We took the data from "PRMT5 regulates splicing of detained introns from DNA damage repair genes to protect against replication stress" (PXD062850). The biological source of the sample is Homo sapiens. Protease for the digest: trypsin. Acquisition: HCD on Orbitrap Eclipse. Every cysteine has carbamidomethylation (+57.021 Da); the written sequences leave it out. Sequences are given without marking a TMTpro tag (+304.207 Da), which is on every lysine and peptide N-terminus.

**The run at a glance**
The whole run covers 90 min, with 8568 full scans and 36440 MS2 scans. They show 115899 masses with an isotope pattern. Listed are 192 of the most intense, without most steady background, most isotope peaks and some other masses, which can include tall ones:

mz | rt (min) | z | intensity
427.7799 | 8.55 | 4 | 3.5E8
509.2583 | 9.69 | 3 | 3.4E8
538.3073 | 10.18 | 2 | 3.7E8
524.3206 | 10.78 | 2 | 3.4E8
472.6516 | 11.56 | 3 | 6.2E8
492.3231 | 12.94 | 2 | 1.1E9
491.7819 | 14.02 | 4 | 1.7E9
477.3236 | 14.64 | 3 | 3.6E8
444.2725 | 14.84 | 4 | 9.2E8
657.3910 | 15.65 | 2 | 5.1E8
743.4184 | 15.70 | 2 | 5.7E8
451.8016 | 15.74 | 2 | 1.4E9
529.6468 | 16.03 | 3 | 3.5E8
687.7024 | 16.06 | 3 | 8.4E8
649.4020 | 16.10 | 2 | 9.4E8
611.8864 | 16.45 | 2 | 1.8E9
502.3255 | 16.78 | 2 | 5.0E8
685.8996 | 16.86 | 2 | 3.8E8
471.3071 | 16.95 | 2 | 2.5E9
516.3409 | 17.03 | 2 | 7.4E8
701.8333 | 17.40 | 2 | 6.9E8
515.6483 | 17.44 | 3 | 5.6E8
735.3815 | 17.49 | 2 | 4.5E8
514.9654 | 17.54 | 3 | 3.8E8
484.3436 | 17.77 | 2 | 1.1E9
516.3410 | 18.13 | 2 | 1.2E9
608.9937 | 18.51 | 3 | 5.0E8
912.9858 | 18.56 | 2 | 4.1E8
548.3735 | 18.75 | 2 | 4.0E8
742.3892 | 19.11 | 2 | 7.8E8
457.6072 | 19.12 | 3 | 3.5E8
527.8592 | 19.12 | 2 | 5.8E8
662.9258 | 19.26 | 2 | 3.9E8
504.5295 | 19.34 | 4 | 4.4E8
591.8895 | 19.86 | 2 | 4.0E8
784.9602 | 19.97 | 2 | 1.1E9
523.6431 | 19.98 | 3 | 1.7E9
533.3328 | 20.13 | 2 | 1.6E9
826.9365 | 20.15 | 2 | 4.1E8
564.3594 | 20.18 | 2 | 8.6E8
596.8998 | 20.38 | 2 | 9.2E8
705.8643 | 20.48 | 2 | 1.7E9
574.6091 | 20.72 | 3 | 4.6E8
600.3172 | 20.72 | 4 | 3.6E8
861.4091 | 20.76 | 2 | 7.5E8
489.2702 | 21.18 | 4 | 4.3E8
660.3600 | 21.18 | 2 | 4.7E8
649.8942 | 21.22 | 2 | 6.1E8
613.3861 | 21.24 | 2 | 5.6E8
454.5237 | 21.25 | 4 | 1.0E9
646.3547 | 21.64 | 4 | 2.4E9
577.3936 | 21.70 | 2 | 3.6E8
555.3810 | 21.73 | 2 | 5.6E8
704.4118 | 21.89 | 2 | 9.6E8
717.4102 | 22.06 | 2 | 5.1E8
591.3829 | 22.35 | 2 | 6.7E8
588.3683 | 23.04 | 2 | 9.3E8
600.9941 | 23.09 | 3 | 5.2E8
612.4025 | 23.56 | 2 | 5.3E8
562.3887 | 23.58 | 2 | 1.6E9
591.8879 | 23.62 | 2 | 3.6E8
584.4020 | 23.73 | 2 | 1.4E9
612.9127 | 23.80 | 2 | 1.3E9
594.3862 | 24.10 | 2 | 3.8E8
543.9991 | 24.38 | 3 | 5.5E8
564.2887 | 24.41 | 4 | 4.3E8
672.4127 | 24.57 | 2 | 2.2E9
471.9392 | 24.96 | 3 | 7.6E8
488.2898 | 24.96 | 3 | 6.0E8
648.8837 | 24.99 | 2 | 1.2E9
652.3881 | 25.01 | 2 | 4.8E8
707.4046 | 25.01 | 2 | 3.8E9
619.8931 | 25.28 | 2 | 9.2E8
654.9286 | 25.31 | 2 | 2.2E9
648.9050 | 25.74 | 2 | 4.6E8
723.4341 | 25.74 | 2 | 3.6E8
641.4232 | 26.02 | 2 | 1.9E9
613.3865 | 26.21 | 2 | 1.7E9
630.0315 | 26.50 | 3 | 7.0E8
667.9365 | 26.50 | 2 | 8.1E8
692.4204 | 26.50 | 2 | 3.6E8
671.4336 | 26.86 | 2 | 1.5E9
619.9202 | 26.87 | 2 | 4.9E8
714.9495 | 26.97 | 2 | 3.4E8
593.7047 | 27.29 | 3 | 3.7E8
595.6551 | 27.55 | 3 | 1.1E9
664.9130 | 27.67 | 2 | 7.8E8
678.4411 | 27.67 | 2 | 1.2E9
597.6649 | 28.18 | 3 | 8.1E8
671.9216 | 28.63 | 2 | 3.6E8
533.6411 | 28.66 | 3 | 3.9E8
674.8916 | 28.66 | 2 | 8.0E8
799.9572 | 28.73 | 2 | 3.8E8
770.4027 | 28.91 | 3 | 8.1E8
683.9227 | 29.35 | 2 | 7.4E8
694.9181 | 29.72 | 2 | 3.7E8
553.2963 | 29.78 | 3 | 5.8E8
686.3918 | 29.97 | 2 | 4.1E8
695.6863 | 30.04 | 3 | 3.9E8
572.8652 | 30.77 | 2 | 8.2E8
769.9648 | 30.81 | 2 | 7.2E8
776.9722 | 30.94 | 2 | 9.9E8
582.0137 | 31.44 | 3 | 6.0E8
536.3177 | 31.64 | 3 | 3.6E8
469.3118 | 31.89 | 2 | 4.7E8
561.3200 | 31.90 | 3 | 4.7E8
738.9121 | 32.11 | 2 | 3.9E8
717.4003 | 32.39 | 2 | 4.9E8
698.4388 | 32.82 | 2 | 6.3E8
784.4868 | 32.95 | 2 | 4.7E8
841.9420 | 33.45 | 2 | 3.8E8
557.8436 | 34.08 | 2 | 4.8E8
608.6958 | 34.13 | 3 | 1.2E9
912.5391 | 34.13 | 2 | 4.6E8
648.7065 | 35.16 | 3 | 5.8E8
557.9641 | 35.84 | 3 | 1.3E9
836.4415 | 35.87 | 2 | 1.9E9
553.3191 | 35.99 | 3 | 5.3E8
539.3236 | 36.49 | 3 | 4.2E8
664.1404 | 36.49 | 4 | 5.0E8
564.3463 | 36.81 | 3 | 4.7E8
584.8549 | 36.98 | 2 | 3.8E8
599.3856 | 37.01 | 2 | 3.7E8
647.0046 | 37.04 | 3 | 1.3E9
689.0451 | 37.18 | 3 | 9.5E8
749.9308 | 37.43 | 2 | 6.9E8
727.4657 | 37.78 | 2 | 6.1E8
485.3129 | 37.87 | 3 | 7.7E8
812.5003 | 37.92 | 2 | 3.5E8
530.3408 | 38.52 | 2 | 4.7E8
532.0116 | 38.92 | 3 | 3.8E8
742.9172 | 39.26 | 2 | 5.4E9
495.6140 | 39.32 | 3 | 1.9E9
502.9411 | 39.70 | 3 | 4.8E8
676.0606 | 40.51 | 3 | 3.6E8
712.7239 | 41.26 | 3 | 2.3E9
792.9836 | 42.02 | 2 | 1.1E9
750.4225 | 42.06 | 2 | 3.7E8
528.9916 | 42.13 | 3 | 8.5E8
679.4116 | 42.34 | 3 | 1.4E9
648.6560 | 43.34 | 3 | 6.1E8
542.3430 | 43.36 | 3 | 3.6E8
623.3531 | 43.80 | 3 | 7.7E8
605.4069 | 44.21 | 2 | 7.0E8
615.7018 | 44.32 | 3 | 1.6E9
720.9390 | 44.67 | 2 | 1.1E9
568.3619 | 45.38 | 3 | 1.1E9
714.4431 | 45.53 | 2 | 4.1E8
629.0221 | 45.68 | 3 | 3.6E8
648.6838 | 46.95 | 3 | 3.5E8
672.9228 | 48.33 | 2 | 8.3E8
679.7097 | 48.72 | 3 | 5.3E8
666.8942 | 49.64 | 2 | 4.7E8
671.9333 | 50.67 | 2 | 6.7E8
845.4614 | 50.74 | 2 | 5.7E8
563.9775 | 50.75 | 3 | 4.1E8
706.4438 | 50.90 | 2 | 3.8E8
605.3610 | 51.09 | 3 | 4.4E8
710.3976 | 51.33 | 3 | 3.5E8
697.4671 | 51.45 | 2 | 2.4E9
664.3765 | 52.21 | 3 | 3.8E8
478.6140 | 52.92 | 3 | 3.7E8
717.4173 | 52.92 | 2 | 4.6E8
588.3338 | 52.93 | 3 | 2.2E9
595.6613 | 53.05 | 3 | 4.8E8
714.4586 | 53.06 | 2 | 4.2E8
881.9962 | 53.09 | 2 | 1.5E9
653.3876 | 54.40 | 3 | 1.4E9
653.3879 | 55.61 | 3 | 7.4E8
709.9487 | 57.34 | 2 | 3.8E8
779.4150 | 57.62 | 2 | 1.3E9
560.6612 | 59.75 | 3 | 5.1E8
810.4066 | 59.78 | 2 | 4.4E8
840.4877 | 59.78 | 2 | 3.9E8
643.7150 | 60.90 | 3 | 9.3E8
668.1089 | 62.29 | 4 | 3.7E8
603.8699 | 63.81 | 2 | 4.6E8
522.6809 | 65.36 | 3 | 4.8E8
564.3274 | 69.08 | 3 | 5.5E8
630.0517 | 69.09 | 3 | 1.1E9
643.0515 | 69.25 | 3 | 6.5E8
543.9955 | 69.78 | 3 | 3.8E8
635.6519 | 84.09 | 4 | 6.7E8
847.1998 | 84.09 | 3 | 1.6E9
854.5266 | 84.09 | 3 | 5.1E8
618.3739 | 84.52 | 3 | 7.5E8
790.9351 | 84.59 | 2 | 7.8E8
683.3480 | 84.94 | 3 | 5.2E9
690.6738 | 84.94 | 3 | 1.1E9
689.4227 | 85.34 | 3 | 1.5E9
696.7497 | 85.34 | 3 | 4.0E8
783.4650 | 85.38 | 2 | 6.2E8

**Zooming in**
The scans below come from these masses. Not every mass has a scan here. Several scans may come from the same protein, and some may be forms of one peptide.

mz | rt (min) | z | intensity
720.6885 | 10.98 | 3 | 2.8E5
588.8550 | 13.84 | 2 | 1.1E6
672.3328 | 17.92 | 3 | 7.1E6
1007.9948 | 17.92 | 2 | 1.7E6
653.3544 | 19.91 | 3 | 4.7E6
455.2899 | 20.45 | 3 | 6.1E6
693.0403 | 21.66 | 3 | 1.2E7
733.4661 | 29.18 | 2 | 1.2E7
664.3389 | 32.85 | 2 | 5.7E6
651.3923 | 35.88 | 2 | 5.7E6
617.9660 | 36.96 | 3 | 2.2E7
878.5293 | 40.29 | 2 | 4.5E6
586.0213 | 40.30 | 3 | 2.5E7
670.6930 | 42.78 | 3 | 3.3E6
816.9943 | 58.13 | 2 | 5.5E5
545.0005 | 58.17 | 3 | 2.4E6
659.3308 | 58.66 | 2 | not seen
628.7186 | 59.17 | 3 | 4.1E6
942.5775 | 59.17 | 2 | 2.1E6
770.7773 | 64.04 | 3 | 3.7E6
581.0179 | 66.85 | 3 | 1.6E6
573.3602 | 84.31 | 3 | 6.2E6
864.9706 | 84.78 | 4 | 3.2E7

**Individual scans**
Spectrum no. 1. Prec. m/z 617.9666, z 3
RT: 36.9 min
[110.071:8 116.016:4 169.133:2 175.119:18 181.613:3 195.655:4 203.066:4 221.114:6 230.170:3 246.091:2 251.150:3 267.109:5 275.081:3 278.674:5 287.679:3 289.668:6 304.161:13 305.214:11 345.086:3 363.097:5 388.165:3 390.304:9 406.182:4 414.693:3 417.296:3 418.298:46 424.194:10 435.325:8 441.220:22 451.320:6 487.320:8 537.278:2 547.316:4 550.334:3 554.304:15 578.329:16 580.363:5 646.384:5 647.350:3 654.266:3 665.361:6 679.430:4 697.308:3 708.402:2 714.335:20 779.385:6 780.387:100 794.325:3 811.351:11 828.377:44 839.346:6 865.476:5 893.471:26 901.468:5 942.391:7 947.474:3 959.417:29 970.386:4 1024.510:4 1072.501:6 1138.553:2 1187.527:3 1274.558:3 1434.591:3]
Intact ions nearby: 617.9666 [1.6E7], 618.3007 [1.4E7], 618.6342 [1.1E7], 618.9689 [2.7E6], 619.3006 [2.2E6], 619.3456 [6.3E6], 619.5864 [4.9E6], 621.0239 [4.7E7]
Proposed sequence: LCSDLMNCLHER - 0.99
From: Protein kinase C and casein kinase substrate in neurons protein 2 (PACSIN2, Q9UNF0)
Peaks accounted for:
175.119	y1
304.161	y2
441.220	y3
221.114	y3^2+
554.304	y4
714.335	y5
828.377	y6
414.693	y6^2+
959.417	y7
1072.501	y8
1187.527	y9
1274.558	y10
1434.591	y11
418.298	b1
578.329	b2
665.361	b3
780.387	b4
893.471	b5
1024.510	b6
1138.553	b7
424.194	y3-NH3
537.278	y4-NH3
697.308	y5-NH3
811.351	y6-NH3
406.182	y6-NH3^2+
942.391	y7-NH3
647.350	b3-H2O
390.304	a1
550.334	a2
865.476	a5
203.066	internal-SD
246.091	internal-MN
251.150	internal-LH
267.109	internal-HE
275.081	internal-NC
345.086	internal-CSD-H2O
363.097	internal-CSD
388.165	internal-NCL
110.071	immonium H
305.214	cleaved tag

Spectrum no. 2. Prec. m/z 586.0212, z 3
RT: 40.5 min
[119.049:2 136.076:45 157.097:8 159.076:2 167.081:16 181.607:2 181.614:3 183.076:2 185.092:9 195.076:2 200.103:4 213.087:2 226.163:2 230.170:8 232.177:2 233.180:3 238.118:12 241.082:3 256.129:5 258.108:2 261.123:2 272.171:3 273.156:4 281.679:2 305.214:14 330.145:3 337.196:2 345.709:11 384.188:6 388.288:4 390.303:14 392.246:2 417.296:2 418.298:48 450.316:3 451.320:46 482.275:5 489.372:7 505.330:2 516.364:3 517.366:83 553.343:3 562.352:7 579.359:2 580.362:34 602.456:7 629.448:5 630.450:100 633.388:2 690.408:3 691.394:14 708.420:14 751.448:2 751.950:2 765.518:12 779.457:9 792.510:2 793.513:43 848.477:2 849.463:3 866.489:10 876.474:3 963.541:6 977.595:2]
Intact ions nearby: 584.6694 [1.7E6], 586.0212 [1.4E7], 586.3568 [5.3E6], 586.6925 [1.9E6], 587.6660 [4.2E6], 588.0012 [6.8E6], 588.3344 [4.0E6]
Proposed sequence: LVLYPSAQEK - 0.99
From: 2',5'-phosphodiesterase 12 (PDE12, Q6L8Q7)
Peaks accounted for:
451.320	y1
226.163	y1^2+
580.362	y2
708.420	y3
779.457	y4
866.489	y5
963.541	y6
482.275	y6^2+
418.298	b1
517.366	b2
630.450	b3
793.513	b4
977.595	b6
562.352	y2-H2O
281.679	y2-H2O^2+
690.408	y3-H2O
691.394	y3-NH3
345.709	y3-H2O^2+
848.477	y5-H2O
849.463	y5-NH3
390.303	a1
489.372	a2
602.456	a3
765.518	a4
157.097	internal-PS-CO
159.076	internal-SA
167.081	internal-PS-H2O
185.092	internal-PS
200.103	internal-AQ
238.118	internal-PSA-H2O
256.129	internal-PSA
258.108	internal-QE
261.123	internal-YP
384.188	internal-PSAQ
136.076	immonium Y
305.214	cleaved tag

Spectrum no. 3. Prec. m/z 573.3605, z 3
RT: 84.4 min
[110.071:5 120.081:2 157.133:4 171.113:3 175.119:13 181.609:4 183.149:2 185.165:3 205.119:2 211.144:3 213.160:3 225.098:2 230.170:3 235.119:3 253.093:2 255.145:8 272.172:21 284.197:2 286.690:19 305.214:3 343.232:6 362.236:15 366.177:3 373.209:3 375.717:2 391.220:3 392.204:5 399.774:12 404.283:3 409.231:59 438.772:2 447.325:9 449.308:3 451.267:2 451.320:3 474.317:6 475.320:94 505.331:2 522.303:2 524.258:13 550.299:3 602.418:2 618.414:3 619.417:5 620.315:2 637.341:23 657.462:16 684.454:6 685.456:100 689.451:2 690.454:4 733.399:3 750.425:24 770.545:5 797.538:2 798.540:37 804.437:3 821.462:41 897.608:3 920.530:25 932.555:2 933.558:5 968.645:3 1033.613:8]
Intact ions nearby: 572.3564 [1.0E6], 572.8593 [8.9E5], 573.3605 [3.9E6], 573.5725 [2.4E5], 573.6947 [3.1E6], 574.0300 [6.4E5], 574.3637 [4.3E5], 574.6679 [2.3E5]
Proposed sequence: GLPLLVALLDHPR - 0.99
From: Splicing regulator ARVCF (ARVCF, O00192)
Peaks accounted for:
175.119	y1
272.172	y2
409.231	y3
205.119	y3^2+
524.258	y4
637.341	y5
750.425	y6
375.717	y6^2+
821.462	y7
920.530	y8
1033.613	y9
362.236	b1
475.320	b2
685.456	b4
798.540	b5
897.608	b6
968.645	b7
255.145	y2-NH3
391.220	y3-H2O
392.204	y3-NH3
620.315	y5-NH3
733.399	y6-NH3
804.437	y7-NH3
447.325	a2
657.462	a4
770.545	a5
171.113	internal-VA
183.149	internal-LP-CO
185.165	internal-LV-CO
211.144	internal-LP
213.160	internal-LV
225.098	internal-DH-CO
235.119	internal-HP
253.093	internal-DH
284.197	internal-LVA
366.177	internal-LDH
110.071	immonium H
305.214	cleaved tag

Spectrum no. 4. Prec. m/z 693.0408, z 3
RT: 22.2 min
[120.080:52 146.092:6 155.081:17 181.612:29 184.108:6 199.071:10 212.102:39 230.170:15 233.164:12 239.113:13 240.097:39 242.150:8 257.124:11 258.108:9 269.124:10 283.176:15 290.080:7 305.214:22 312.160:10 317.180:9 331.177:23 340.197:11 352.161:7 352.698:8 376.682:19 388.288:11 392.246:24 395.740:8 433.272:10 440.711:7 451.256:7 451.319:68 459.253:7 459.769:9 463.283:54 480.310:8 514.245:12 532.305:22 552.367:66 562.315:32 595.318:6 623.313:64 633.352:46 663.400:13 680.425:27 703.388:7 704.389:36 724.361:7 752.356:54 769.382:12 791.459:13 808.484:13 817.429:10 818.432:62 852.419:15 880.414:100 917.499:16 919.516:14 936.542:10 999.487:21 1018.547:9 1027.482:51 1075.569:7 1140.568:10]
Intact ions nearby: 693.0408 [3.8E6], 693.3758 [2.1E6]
Proposed sequence: SACEQFIQQQTK as its M+1 isotope - 0.99
From: Conserved oligomeric Golgi complex subunit 3 (COG3, Q96JB2)
Peaks accounted for:
451.319	y1
552.367	y2
680.425	y3
808.484	y4
936.542	y5
392.246	b1
463.283	b2
623.313	b3
752.356	b4
880.414	b5
1027.482	b6
1140.568	b7
663.400	y3-NH3
791.459	y4-NH3
395.740	y4-H2O^2+
919.516	y5-NH3
459.769	y5-H2O^2+
595.318	a3
724.361	a4
852.419	a5
999.487	a6
240.097	internal-EQ-H2O
242.150	internal-IQ
257.124	internal-QQ
258.108	internal-EQ
290.080	internal-CE
120.080	immonium F
305.214	cleaved tag

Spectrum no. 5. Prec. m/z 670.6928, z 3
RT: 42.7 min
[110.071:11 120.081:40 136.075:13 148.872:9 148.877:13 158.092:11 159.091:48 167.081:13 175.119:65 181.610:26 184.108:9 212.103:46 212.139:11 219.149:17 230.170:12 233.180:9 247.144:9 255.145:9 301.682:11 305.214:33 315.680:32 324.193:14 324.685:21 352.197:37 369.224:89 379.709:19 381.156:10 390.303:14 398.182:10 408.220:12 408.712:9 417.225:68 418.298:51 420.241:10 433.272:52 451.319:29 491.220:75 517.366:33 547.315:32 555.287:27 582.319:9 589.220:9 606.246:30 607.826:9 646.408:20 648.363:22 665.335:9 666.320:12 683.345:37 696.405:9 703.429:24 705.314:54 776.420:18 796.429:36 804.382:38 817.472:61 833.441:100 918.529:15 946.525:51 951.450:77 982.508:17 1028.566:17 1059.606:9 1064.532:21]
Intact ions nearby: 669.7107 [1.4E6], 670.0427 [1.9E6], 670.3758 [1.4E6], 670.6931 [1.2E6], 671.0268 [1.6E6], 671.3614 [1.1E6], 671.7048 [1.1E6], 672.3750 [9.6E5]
Proposed sequence: LVEGNPNWLQGEPPR - 0.90
From: Nuclear receptor-interacting protein 2 (NRIP2, Q9BQI9)
Peaks accounted for:
175.119	y1
369.224	y3
555.287	y5
683.345	y6
796.429	y7
982.508	y8
418.298	b1
517.366	b2
646.408	b3
703.429	b4
817.472	b5
1028.566	b7
158.092	y1-NH3
255.145	y2-NH3
352.197	y3-NH3
665.335	y6-H2O
666.320	y6-NH3
390.303	a1
398.182	internal-PNW
159.091	immonium W
305.214	cleaved tag

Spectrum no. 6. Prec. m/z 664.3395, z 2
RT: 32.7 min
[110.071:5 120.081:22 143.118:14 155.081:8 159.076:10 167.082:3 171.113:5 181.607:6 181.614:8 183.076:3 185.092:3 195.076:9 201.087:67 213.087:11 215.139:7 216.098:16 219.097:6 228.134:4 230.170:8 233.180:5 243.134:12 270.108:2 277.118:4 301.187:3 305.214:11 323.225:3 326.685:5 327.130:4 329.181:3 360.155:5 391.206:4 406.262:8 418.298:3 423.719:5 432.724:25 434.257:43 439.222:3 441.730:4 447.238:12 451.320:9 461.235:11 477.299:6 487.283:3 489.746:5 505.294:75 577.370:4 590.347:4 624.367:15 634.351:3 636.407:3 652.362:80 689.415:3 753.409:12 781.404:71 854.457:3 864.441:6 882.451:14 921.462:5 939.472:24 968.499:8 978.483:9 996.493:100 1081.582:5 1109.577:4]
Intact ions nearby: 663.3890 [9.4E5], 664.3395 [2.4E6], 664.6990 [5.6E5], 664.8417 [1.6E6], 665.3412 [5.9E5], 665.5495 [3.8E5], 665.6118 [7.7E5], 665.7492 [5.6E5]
Proposed sequence: EAFETGGLEA - 0.99
From: Immunity-related GTPase family Q protein (IRGQ, Q8WZA9)
Peaks accounted for:
219.097	y2
434.257	b1
505.294	b2
652.362	b3
781.404	b4
882.451	b5
939.472	b6
996.493	b7
1109.577	b8
201.087	y2-H2O
487.283	b2-H2O
634.351	b3-H2O
864.441	b5-H2O
921.462	b6-H2O
978.483	b7-H2O
406.262	a1
477.299	a2
624.367	a3
753.409	a4
854.457	a5
968.499	a7
1081.582	a8
143.118	internal-GL-CO
159.076	internal-TG
171.113	internal-GL
215.139	internal-LE-CO
216.098	internal-TGG
228.134	internal-GGL
243.134	internal-LE
277.118	internal-FE
329.181	internal-TGGL
120.081	immonium F
305.214	cleaved tag

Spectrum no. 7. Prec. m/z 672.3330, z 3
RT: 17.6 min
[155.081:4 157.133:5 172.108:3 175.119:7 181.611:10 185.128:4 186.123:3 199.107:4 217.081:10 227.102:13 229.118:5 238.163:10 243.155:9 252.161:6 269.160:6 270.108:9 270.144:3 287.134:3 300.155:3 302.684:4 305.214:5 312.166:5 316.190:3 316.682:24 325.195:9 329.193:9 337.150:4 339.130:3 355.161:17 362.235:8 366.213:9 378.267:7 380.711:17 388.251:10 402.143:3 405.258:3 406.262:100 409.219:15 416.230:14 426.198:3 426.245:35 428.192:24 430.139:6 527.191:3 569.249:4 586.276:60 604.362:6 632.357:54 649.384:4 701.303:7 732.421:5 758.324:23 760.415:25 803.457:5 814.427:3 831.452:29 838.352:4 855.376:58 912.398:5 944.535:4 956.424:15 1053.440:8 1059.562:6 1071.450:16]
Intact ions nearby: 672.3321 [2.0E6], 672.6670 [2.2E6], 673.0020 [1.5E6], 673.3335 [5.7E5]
Proposed sequence: TPEQALDTPGDCPPGR - 0.99
From: Endosomal/lysosomal proton channel TMEM175 (TMEM175, Q9BSA9)
Peaks accounted for:
175.119	y1
329.193	y3
426.245	y4
586.276	y5
701.303	y6
758.324	y7
855.376	y8
428.192	y8^2+
956.424	y9
1071.450	y10
406.262	b1
632.357	b3
760.415	b4
831.452	b5
944.535	b6
1059.562	b7
312.166	y3-NH3
409.219	y4-NH3
569.249	y5-NH3
838.352	y8-NH3
1053.440	y10-H2O
814.427	b5-NH3
378.267	a1
604.362	a3
732.421	a4
803.457	a5
155.081	internal-PG
157.133	internal-AL-CO
185.128	internal-AL
199.107	internal-TP
217.081	internal-DT
227.102	internal-PE
229.118	internal-LD
270.108	internal-PGD
300.155	internal-ALD
337.150	internal-PEQ-H2O
355.161	internal-PEQ
426.198	internal-PEQA
430.139	internal-PGDC
527.191	internal-PGDCP
305.214	cleaved tag

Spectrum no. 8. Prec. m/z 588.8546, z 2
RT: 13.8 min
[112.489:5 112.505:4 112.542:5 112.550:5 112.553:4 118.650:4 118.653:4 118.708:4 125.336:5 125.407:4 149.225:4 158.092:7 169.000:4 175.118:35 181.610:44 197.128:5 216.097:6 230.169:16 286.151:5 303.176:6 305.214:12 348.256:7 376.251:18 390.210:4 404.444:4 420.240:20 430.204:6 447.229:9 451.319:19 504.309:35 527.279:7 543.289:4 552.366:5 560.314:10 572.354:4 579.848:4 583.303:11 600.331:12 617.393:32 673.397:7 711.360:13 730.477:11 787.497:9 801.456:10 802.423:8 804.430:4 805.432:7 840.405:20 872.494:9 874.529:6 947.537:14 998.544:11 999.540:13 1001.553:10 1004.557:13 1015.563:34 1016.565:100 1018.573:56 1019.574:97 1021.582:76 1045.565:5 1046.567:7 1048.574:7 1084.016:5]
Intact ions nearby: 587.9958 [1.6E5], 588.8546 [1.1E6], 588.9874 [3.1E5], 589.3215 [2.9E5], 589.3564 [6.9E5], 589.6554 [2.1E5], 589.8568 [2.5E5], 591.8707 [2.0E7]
Proposed sequence: AQIIGSQR - 0.99
From: Threonine synthase-like 1 (THNSL1, Q8IYQ7)
Peaks accounted for:
175.118	y1
303.176	y2
390.210	y3
447.229	y4
560.314	y5
673.397	y6
801.456	y7
376.251	b1
504.309	b2
617.393	b3
730.477	b4
787.497	b5
874.529	b6
158.092	y1-NH3
286.151	y2-NH3
430.204	y4-NH3
543.289	y5-NH3
348.256	a1
579.848	precursor-H2O^2+
305.214	cleaved tag

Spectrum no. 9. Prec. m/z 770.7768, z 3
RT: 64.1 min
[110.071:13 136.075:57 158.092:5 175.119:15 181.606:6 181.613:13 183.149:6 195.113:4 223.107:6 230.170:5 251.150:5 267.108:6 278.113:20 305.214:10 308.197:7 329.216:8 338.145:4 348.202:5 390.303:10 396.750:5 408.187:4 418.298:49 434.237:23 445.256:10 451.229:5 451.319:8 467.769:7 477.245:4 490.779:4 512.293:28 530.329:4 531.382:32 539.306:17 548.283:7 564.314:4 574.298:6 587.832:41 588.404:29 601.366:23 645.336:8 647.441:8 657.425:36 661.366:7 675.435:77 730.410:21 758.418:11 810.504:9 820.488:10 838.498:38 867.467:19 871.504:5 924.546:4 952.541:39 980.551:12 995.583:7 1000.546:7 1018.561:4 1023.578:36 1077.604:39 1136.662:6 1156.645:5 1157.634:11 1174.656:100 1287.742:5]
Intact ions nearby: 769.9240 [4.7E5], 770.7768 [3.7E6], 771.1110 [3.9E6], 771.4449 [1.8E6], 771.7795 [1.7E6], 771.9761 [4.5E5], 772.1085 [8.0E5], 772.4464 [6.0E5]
Proposed sequence: LLGSYNALPPLHEALLER - 0.99
From: Threonine synthase-like 1 (THNSL1, Q8IYQ7)
Peaks accounted for:
175.119	y1
530.329	y4
601.366	y5
730.410	y6
867.467	y7
434.237	y7^2+
980.551	y8
490.779	y8^2+
1077.604	y9
539.306	y9^2+
1174.656	y10
587.832	y10^2+
1287.742	y11
418.298	b1
531.382	b2
588.404	b3
675.435	b4
838.498	b5
952.541	b6
1023.578	b7
1136.662	b8
158.092	y1-NH3
1156.645	y10-H2O
1157.634	y10-NH3
657.425	b4-H2O
820.488	b5-H2O
390.303	a1
647.441	a4
810.504	a5
924.546	a6
995.583	a7
195.113	internal-PP
251.150	internal-LH
267.108	internal-HE
278.113	internal-YN
308.197	internal-LPP
338.145	internal-HEA
348.202	internal-PLH
445.256	internal-PPLH
451.229	internal-LHEA
477.245	internal-PLHE
548.283	internal-PLHEA
574.298	internal-PPLHE
645.336	internal-PPLHEA
661.366	internal-PLHEAL
110.071	immonium H
136.075	immonium Y
305.214	cleaved tag

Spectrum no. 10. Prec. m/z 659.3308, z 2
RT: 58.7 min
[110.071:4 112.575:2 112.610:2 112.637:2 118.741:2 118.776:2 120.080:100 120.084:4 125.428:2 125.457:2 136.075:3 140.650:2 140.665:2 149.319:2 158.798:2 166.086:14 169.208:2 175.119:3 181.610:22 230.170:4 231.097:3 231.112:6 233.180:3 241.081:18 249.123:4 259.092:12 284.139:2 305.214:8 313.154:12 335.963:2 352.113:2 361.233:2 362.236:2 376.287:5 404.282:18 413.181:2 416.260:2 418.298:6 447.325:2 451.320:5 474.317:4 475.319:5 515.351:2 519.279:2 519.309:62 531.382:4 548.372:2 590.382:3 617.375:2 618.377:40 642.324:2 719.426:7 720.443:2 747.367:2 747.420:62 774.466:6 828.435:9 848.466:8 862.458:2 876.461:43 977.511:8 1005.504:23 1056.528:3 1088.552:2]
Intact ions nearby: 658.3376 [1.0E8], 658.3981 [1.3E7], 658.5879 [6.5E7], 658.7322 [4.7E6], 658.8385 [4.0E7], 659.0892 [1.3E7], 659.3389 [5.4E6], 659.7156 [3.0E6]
Proposed sequence: VDVEEEFF - 0.99
From: Proliferation marker protein Ki-67 (MKI67, P46013)
Peaks accounted for:
166.086	y1
313.154	y2
404.282	b1
519.309	b2
618.377	b3
747.420	b4
876.461	b5
1005.504	b6
376.287	a1
590.382	a3
719.426	a4
848.466	a5
977.511	a6
231.097	internal-EE-CO
241.081	internal-EE-H2O
259.092	internal-EE
120.080	immonium F
305.214	cleaved tag

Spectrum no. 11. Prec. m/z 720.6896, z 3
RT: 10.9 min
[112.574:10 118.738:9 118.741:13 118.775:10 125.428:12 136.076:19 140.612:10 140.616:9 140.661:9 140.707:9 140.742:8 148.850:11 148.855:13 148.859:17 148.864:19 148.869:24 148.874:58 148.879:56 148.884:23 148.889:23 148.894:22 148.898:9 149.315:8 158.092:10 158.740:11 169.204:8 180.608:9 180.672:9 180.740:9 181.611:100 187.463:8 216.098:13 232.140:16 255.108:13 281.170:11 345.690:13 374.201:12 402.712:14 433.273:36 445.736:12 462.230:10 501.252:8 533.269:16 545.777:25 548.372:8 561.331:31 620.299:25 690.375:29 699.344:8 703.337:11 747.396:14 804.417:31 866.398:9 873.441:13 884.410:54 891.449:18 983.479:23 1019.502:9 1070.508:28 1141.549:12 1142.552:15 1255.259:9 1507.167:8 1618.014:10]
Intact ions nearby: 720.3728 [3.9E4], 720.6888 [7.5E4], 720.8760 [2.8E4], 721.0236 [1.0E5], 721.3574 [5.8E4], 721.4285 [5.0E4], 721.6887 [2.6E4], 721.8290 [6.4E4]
Proposed sequence: QQEGGSQASVYTSATEGR - 0.99
From: Activating molecule in BECN1-regulated autophagy protein 1 (AMBRA1, Q9C0C7)
Peaks accounted for:
232.140	y2
462.230	y4
533.269	y5
620.299	y6
884.410	y8
983.479	y9
1070.508	y10
1141.549	y11
433.273	b1
561.331	b2
690.375	b3
747.396	b4
804.417	b5
891.449	b6
1019.502	b7
158.092	y1-NH3
703.337	y7-H2O
866.398	y8-H2O
873.441	b6-H2O
136.076	immonium Y
1142.552	y11 M+1

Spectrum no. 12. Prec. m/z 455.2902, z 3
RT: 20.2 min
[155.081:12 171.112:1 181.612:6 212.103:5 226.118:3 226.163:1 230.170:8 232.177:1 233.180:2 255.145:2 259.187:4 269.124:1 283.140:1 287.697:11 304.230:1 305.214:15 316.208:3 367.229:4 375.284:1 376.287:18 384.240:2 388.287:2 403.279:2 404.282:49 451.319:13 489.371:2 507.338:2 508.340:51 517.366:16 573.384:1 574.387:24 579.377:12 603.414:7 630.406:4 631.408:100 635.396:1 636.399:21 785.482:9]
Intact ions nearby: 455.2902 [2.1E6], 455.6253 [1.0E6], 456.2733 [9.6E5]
Proposed sequence: VLGGPGAGK - 0.99
From: UMP-CMP kinase (CMPK1, P30085)
Peaks accounted for:
451.319	y1
226.163	y1^2+
508.340	y2
579.377	y3
636.399	y4
367.229	y5^2+
404.282	b1
517.366	b2
574.387	b3
631.408	b4
785.482	b6
376.287	a1
489.371	a2
603.414	a4
155.081	internal-GP
171.112	internal-LG
212.103	internal-GGP
226.118	internal-PGA
269.124	internal-GGPG
283.140	internal-GPGA
305.214	cleaved tag

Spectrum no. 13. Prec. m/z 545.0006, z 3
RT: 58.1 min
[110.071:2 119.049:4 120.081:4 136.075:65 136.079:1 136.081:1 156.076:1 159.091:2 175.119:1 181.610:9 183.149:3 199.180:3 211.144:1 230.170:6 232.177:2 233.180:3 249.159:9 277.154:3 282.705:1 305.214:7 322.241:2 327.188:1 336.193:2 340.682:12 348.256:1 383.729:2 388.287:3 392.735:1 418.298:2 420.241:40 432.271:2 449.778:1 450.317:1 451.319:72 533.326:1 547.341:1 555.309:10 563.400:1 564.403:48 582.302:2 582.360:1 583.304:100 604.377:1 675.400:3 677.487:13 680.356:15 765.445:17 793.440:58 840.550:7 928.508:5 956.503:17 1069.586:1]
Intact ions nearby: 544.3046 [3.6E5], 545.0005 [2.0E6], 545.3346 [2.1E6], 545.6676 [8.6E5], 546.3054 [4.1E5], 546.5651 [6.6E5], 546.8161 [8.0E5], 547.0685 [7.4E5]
Proposed sequence: DYPIYLLK - 0.99
From: Conserved oligomeric Golgi complex subunit 3 (COG3, Q96JB2)
Peaks accounted for:
451.319	y1
564.403	y2
282.705	y2^2+
677.487	y3
840.550	y4
420.241	b1
583.304	b2
680.356	b3
793.440	b4
956.503	b5
1069.586	b6
555.309	a2
765.445	a4
928.508	a5
183.149	internal-PI-CO
211.144	internal-PI
249.159	internal-IY-CO
277.154	internal-IY
136.075	immonium Y
305.214	cleaved tag

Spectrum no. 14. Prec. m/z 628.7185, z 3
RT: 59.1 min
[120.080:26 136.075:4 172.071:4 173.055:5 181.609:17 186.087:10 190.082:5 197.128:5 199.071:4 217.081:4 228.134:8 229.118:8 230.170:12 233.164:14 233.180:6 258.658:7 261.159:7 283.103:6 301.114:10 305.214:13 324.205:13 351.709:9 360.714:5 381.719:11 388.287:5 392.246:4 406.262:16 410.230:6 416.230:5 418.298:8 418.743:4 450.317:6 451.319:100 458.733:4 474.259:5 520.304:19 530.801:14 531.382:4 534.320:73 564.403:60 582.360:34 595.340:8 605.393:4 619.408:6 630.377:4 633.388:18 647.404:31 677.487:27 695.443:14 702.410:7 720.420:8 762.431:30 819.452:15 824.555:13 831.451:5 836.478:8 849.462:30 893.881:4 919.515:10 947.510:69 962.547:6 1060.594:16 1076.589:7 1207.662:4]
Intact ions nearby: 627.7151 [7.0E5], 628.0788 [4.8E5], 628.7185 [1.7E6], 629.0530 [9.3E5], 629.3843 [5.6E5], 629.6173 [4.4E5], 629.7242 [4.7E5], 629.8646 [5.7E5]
Proposed sequence: TQIDGQLFLIK - 0.99
From: Conserved oligomeric Golgi complex subunit 3 (COG3, Q96JB2)
Peaks accounted for:
451.319	y1
564.403	y2
677.487	y3
824.555	y4
406.262	b1
534.320	b2
647.404	b3
762.431	b4
819.452	b5
947.510	b6
1060.594	b7
1207.662	b8
630.377	b3-NH3
619.408	a3
919.515	a6
173.055	internal-DG
186.087	internal-GQ
229.118	internal-ID
233.164	internal-LF-CO
261.159	internal-LF
301.114	internal-DGQ
120.080	immonium F
305.214	cleaved tag

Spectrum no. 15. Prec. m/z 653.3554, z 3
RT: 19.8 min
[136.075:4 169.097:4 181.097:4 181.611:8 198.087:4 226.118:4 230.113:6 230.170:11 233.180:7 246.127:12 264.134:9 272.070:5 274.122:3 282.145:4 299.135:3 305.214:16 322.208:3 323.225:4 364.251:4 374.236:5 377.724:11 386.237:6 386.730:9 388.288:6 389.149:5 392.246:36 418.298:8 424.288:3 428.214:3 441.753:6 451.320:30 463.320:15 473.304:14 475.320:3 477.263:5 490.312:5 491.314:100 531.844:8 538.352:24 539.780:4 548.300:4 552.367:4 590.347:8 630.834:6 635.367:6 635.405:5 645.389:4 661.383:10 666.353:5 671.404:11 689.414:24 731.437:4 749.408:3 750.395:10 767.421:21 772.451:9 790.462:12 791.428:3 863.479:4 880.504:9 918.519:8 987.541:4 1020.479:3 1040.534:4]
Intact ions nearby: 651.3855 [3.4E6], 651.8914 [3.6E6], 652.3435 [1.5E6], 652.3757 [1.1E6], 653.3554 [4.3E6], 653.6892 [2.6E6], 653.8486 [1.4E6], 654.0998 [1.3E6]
Proposed sequence: SVPTTQCLDNSK - 0.99
From: Proliferation marker protein Ki-67 (MKI67, P46013)
Peaks accounted for:
451.320	y1
538.352	y2
767.421	y4
880.504	y5
1040.534	y6
392.246	b1
491.314	b2
689.414	b4
790.462	b5
918.519	b6
635.367	y3-NH3
749.408	y4-H2O
750.395	y4-NH3
863.479	y5-NH3
473.304	b2-H2O
671.404	b4-H2O
772.451	b5-H2O
364.251	a1
463.320	a2
230.113	internal-TQ
246.127	internal-CL-CO
274.122	internal-CL
389.149	internal-CLD
428.214	internal-PTTQ
305.214	cleaved tag

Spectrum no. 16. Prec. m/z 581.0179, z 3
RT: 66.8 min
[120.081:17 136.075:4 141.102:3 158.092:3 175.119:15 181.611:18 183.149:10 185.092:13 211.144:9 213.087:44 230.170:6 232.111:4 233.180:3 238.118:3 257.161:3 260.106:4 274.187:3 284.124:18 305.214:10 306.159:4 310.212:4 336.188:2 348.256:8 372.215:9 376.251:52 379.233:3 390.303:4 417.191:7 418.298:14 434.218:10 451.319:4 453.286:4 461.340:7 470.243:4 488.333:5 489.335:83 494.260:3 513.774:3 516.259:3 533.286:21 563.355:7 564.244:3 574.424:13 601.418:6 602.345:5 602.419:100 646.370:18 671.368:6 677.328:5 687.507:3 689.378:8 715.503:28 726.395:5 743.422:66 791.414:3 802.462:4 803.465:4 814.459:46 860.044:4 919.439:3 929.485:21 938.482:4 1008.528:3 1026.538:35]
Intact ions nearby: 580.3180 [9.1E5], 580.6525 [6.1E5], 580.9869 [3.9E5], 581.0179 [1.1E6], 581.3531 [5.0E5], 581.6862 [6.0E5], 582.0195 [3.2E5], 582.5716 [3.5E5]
Proposed sequence: ALLLPDAPLVCVR - 0.99
From: Immunity-related GTPase family Q protein (IRGQ, Q8WZA9)
Peaks accounted for:
175.119	y1
274.187	y2
434.218	y3
533.286	y4
646.370	y5
743.422	y6
372.215	y6^2+
814.459	y7
929.485	y8
1026.538	y9
513.774	y9^2+
376.251	b1
489.335	b2
602.419	b3
715.503	b4
158.092	y1-NH3
257.161	y2-NH3
417.191	y3-NH3
516.259	y4-NH3
726.395	y6-NH3
1008.528	y9-H2O
348.256	a1
461.340	a2
574.424	a3
687.507	a4
183.149	internal-LP-CO
185.092	internal-PD-CO
211.144	internal-LP
213.087	internal-PD
232.111	internal-VC-CO
260.106	internal-VC
284.124	internal-PDA
310.212	internal-PLV
470.243	internal-PLVC
494.260	internal-PDAPL
305.214	cleaved tag

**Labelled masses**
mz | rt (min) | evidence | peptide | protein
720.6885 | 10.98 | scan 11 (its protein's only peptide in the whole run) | QQEGGSQASVYTSATEGR | AMBRA1 (rests on one peptide)
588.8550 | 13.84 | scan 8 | AQIIGSQR | THNSL1
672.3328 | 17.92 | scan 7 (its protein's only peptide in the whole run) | TPEQALDTPGDCPPGR | TMEM175 (rests on one peptide)
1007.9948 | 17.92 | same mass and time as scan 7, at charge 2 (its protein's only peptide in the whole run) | TPEQALDTPGDCPPGR | TMEM175 (rests on one peptide)
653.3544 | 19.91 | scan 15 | SVPTTQCLDNSK | MKI67
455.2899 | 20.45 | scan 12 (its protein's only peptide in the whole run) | VLGGPGAGK | CMPK1 (rests on one peptide)
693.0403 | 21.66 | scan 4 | SACEQFIQQQTK as its M+1 isotope | COG3
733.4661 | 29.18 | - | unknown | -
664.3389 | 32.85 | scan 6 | EAFETGGLEA | IRGQ
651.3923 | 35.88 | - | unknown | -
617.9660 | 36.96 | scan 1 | LCSDLMNCLHER | PACSIN2
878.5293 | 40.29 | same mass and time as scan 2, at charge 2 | LVLYPSAQEK | PDE12
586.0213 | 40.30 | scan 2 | LVLYPSAQEK | PDE12
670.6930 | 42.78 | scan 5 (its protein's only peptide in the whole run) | LVEGNPNWLQGEPPR | NRIP2 (rests on one peptide)
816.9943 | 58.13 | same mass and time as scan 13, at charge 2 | DYPIYLLK | COG3
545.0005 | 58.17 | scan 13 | DYPIYLLK | COG3
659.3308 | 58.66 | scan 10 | VDVEEEFF | MKI67
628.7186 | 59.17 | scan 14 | TQIDGQLFLIK | COG3
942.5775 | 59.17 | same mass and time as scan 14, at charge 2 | TQIDGQLFLIK | COG3
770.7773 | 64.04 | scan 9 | LLGSYNALPPLHEALLER | THNSL1
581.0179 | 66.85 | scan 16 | ALLLPDAPLVCVR | IRGQ
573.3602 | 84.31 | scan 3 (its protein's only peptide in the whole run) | GLPLLVALLDHPR | ARVCF (rests on one peptide)
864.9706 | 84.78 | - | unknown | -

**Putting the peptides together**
- Scans 4, 13 and 14: 3 peptides of Conserved oligomeric Golgi complex subunit 3 (COG3, Q96JB2). These scans cover residues 244-251, 604-614 and 695-706 of its 828 residues.
- Scans 6 and 16: 2 peptides of Immunity-related GTPase family Q protein (IRGQ, Q8WZA9). These scans cover residues 199-208 and 318-330 of its 623 residues.
- Scans 8 and 9: 2 peptides of Threonine synthase-like 1 (THNSL1, Q8IYQ7). These scans cover residues 418-425 and 694-711 of its 743 residues.
- Scans 10 and 15: 2 peptides of Proliferation marker protein Ki-67 (MKI67, P46013). These scans cover residues 220-231 and 1518-1525 of its 3256 residues.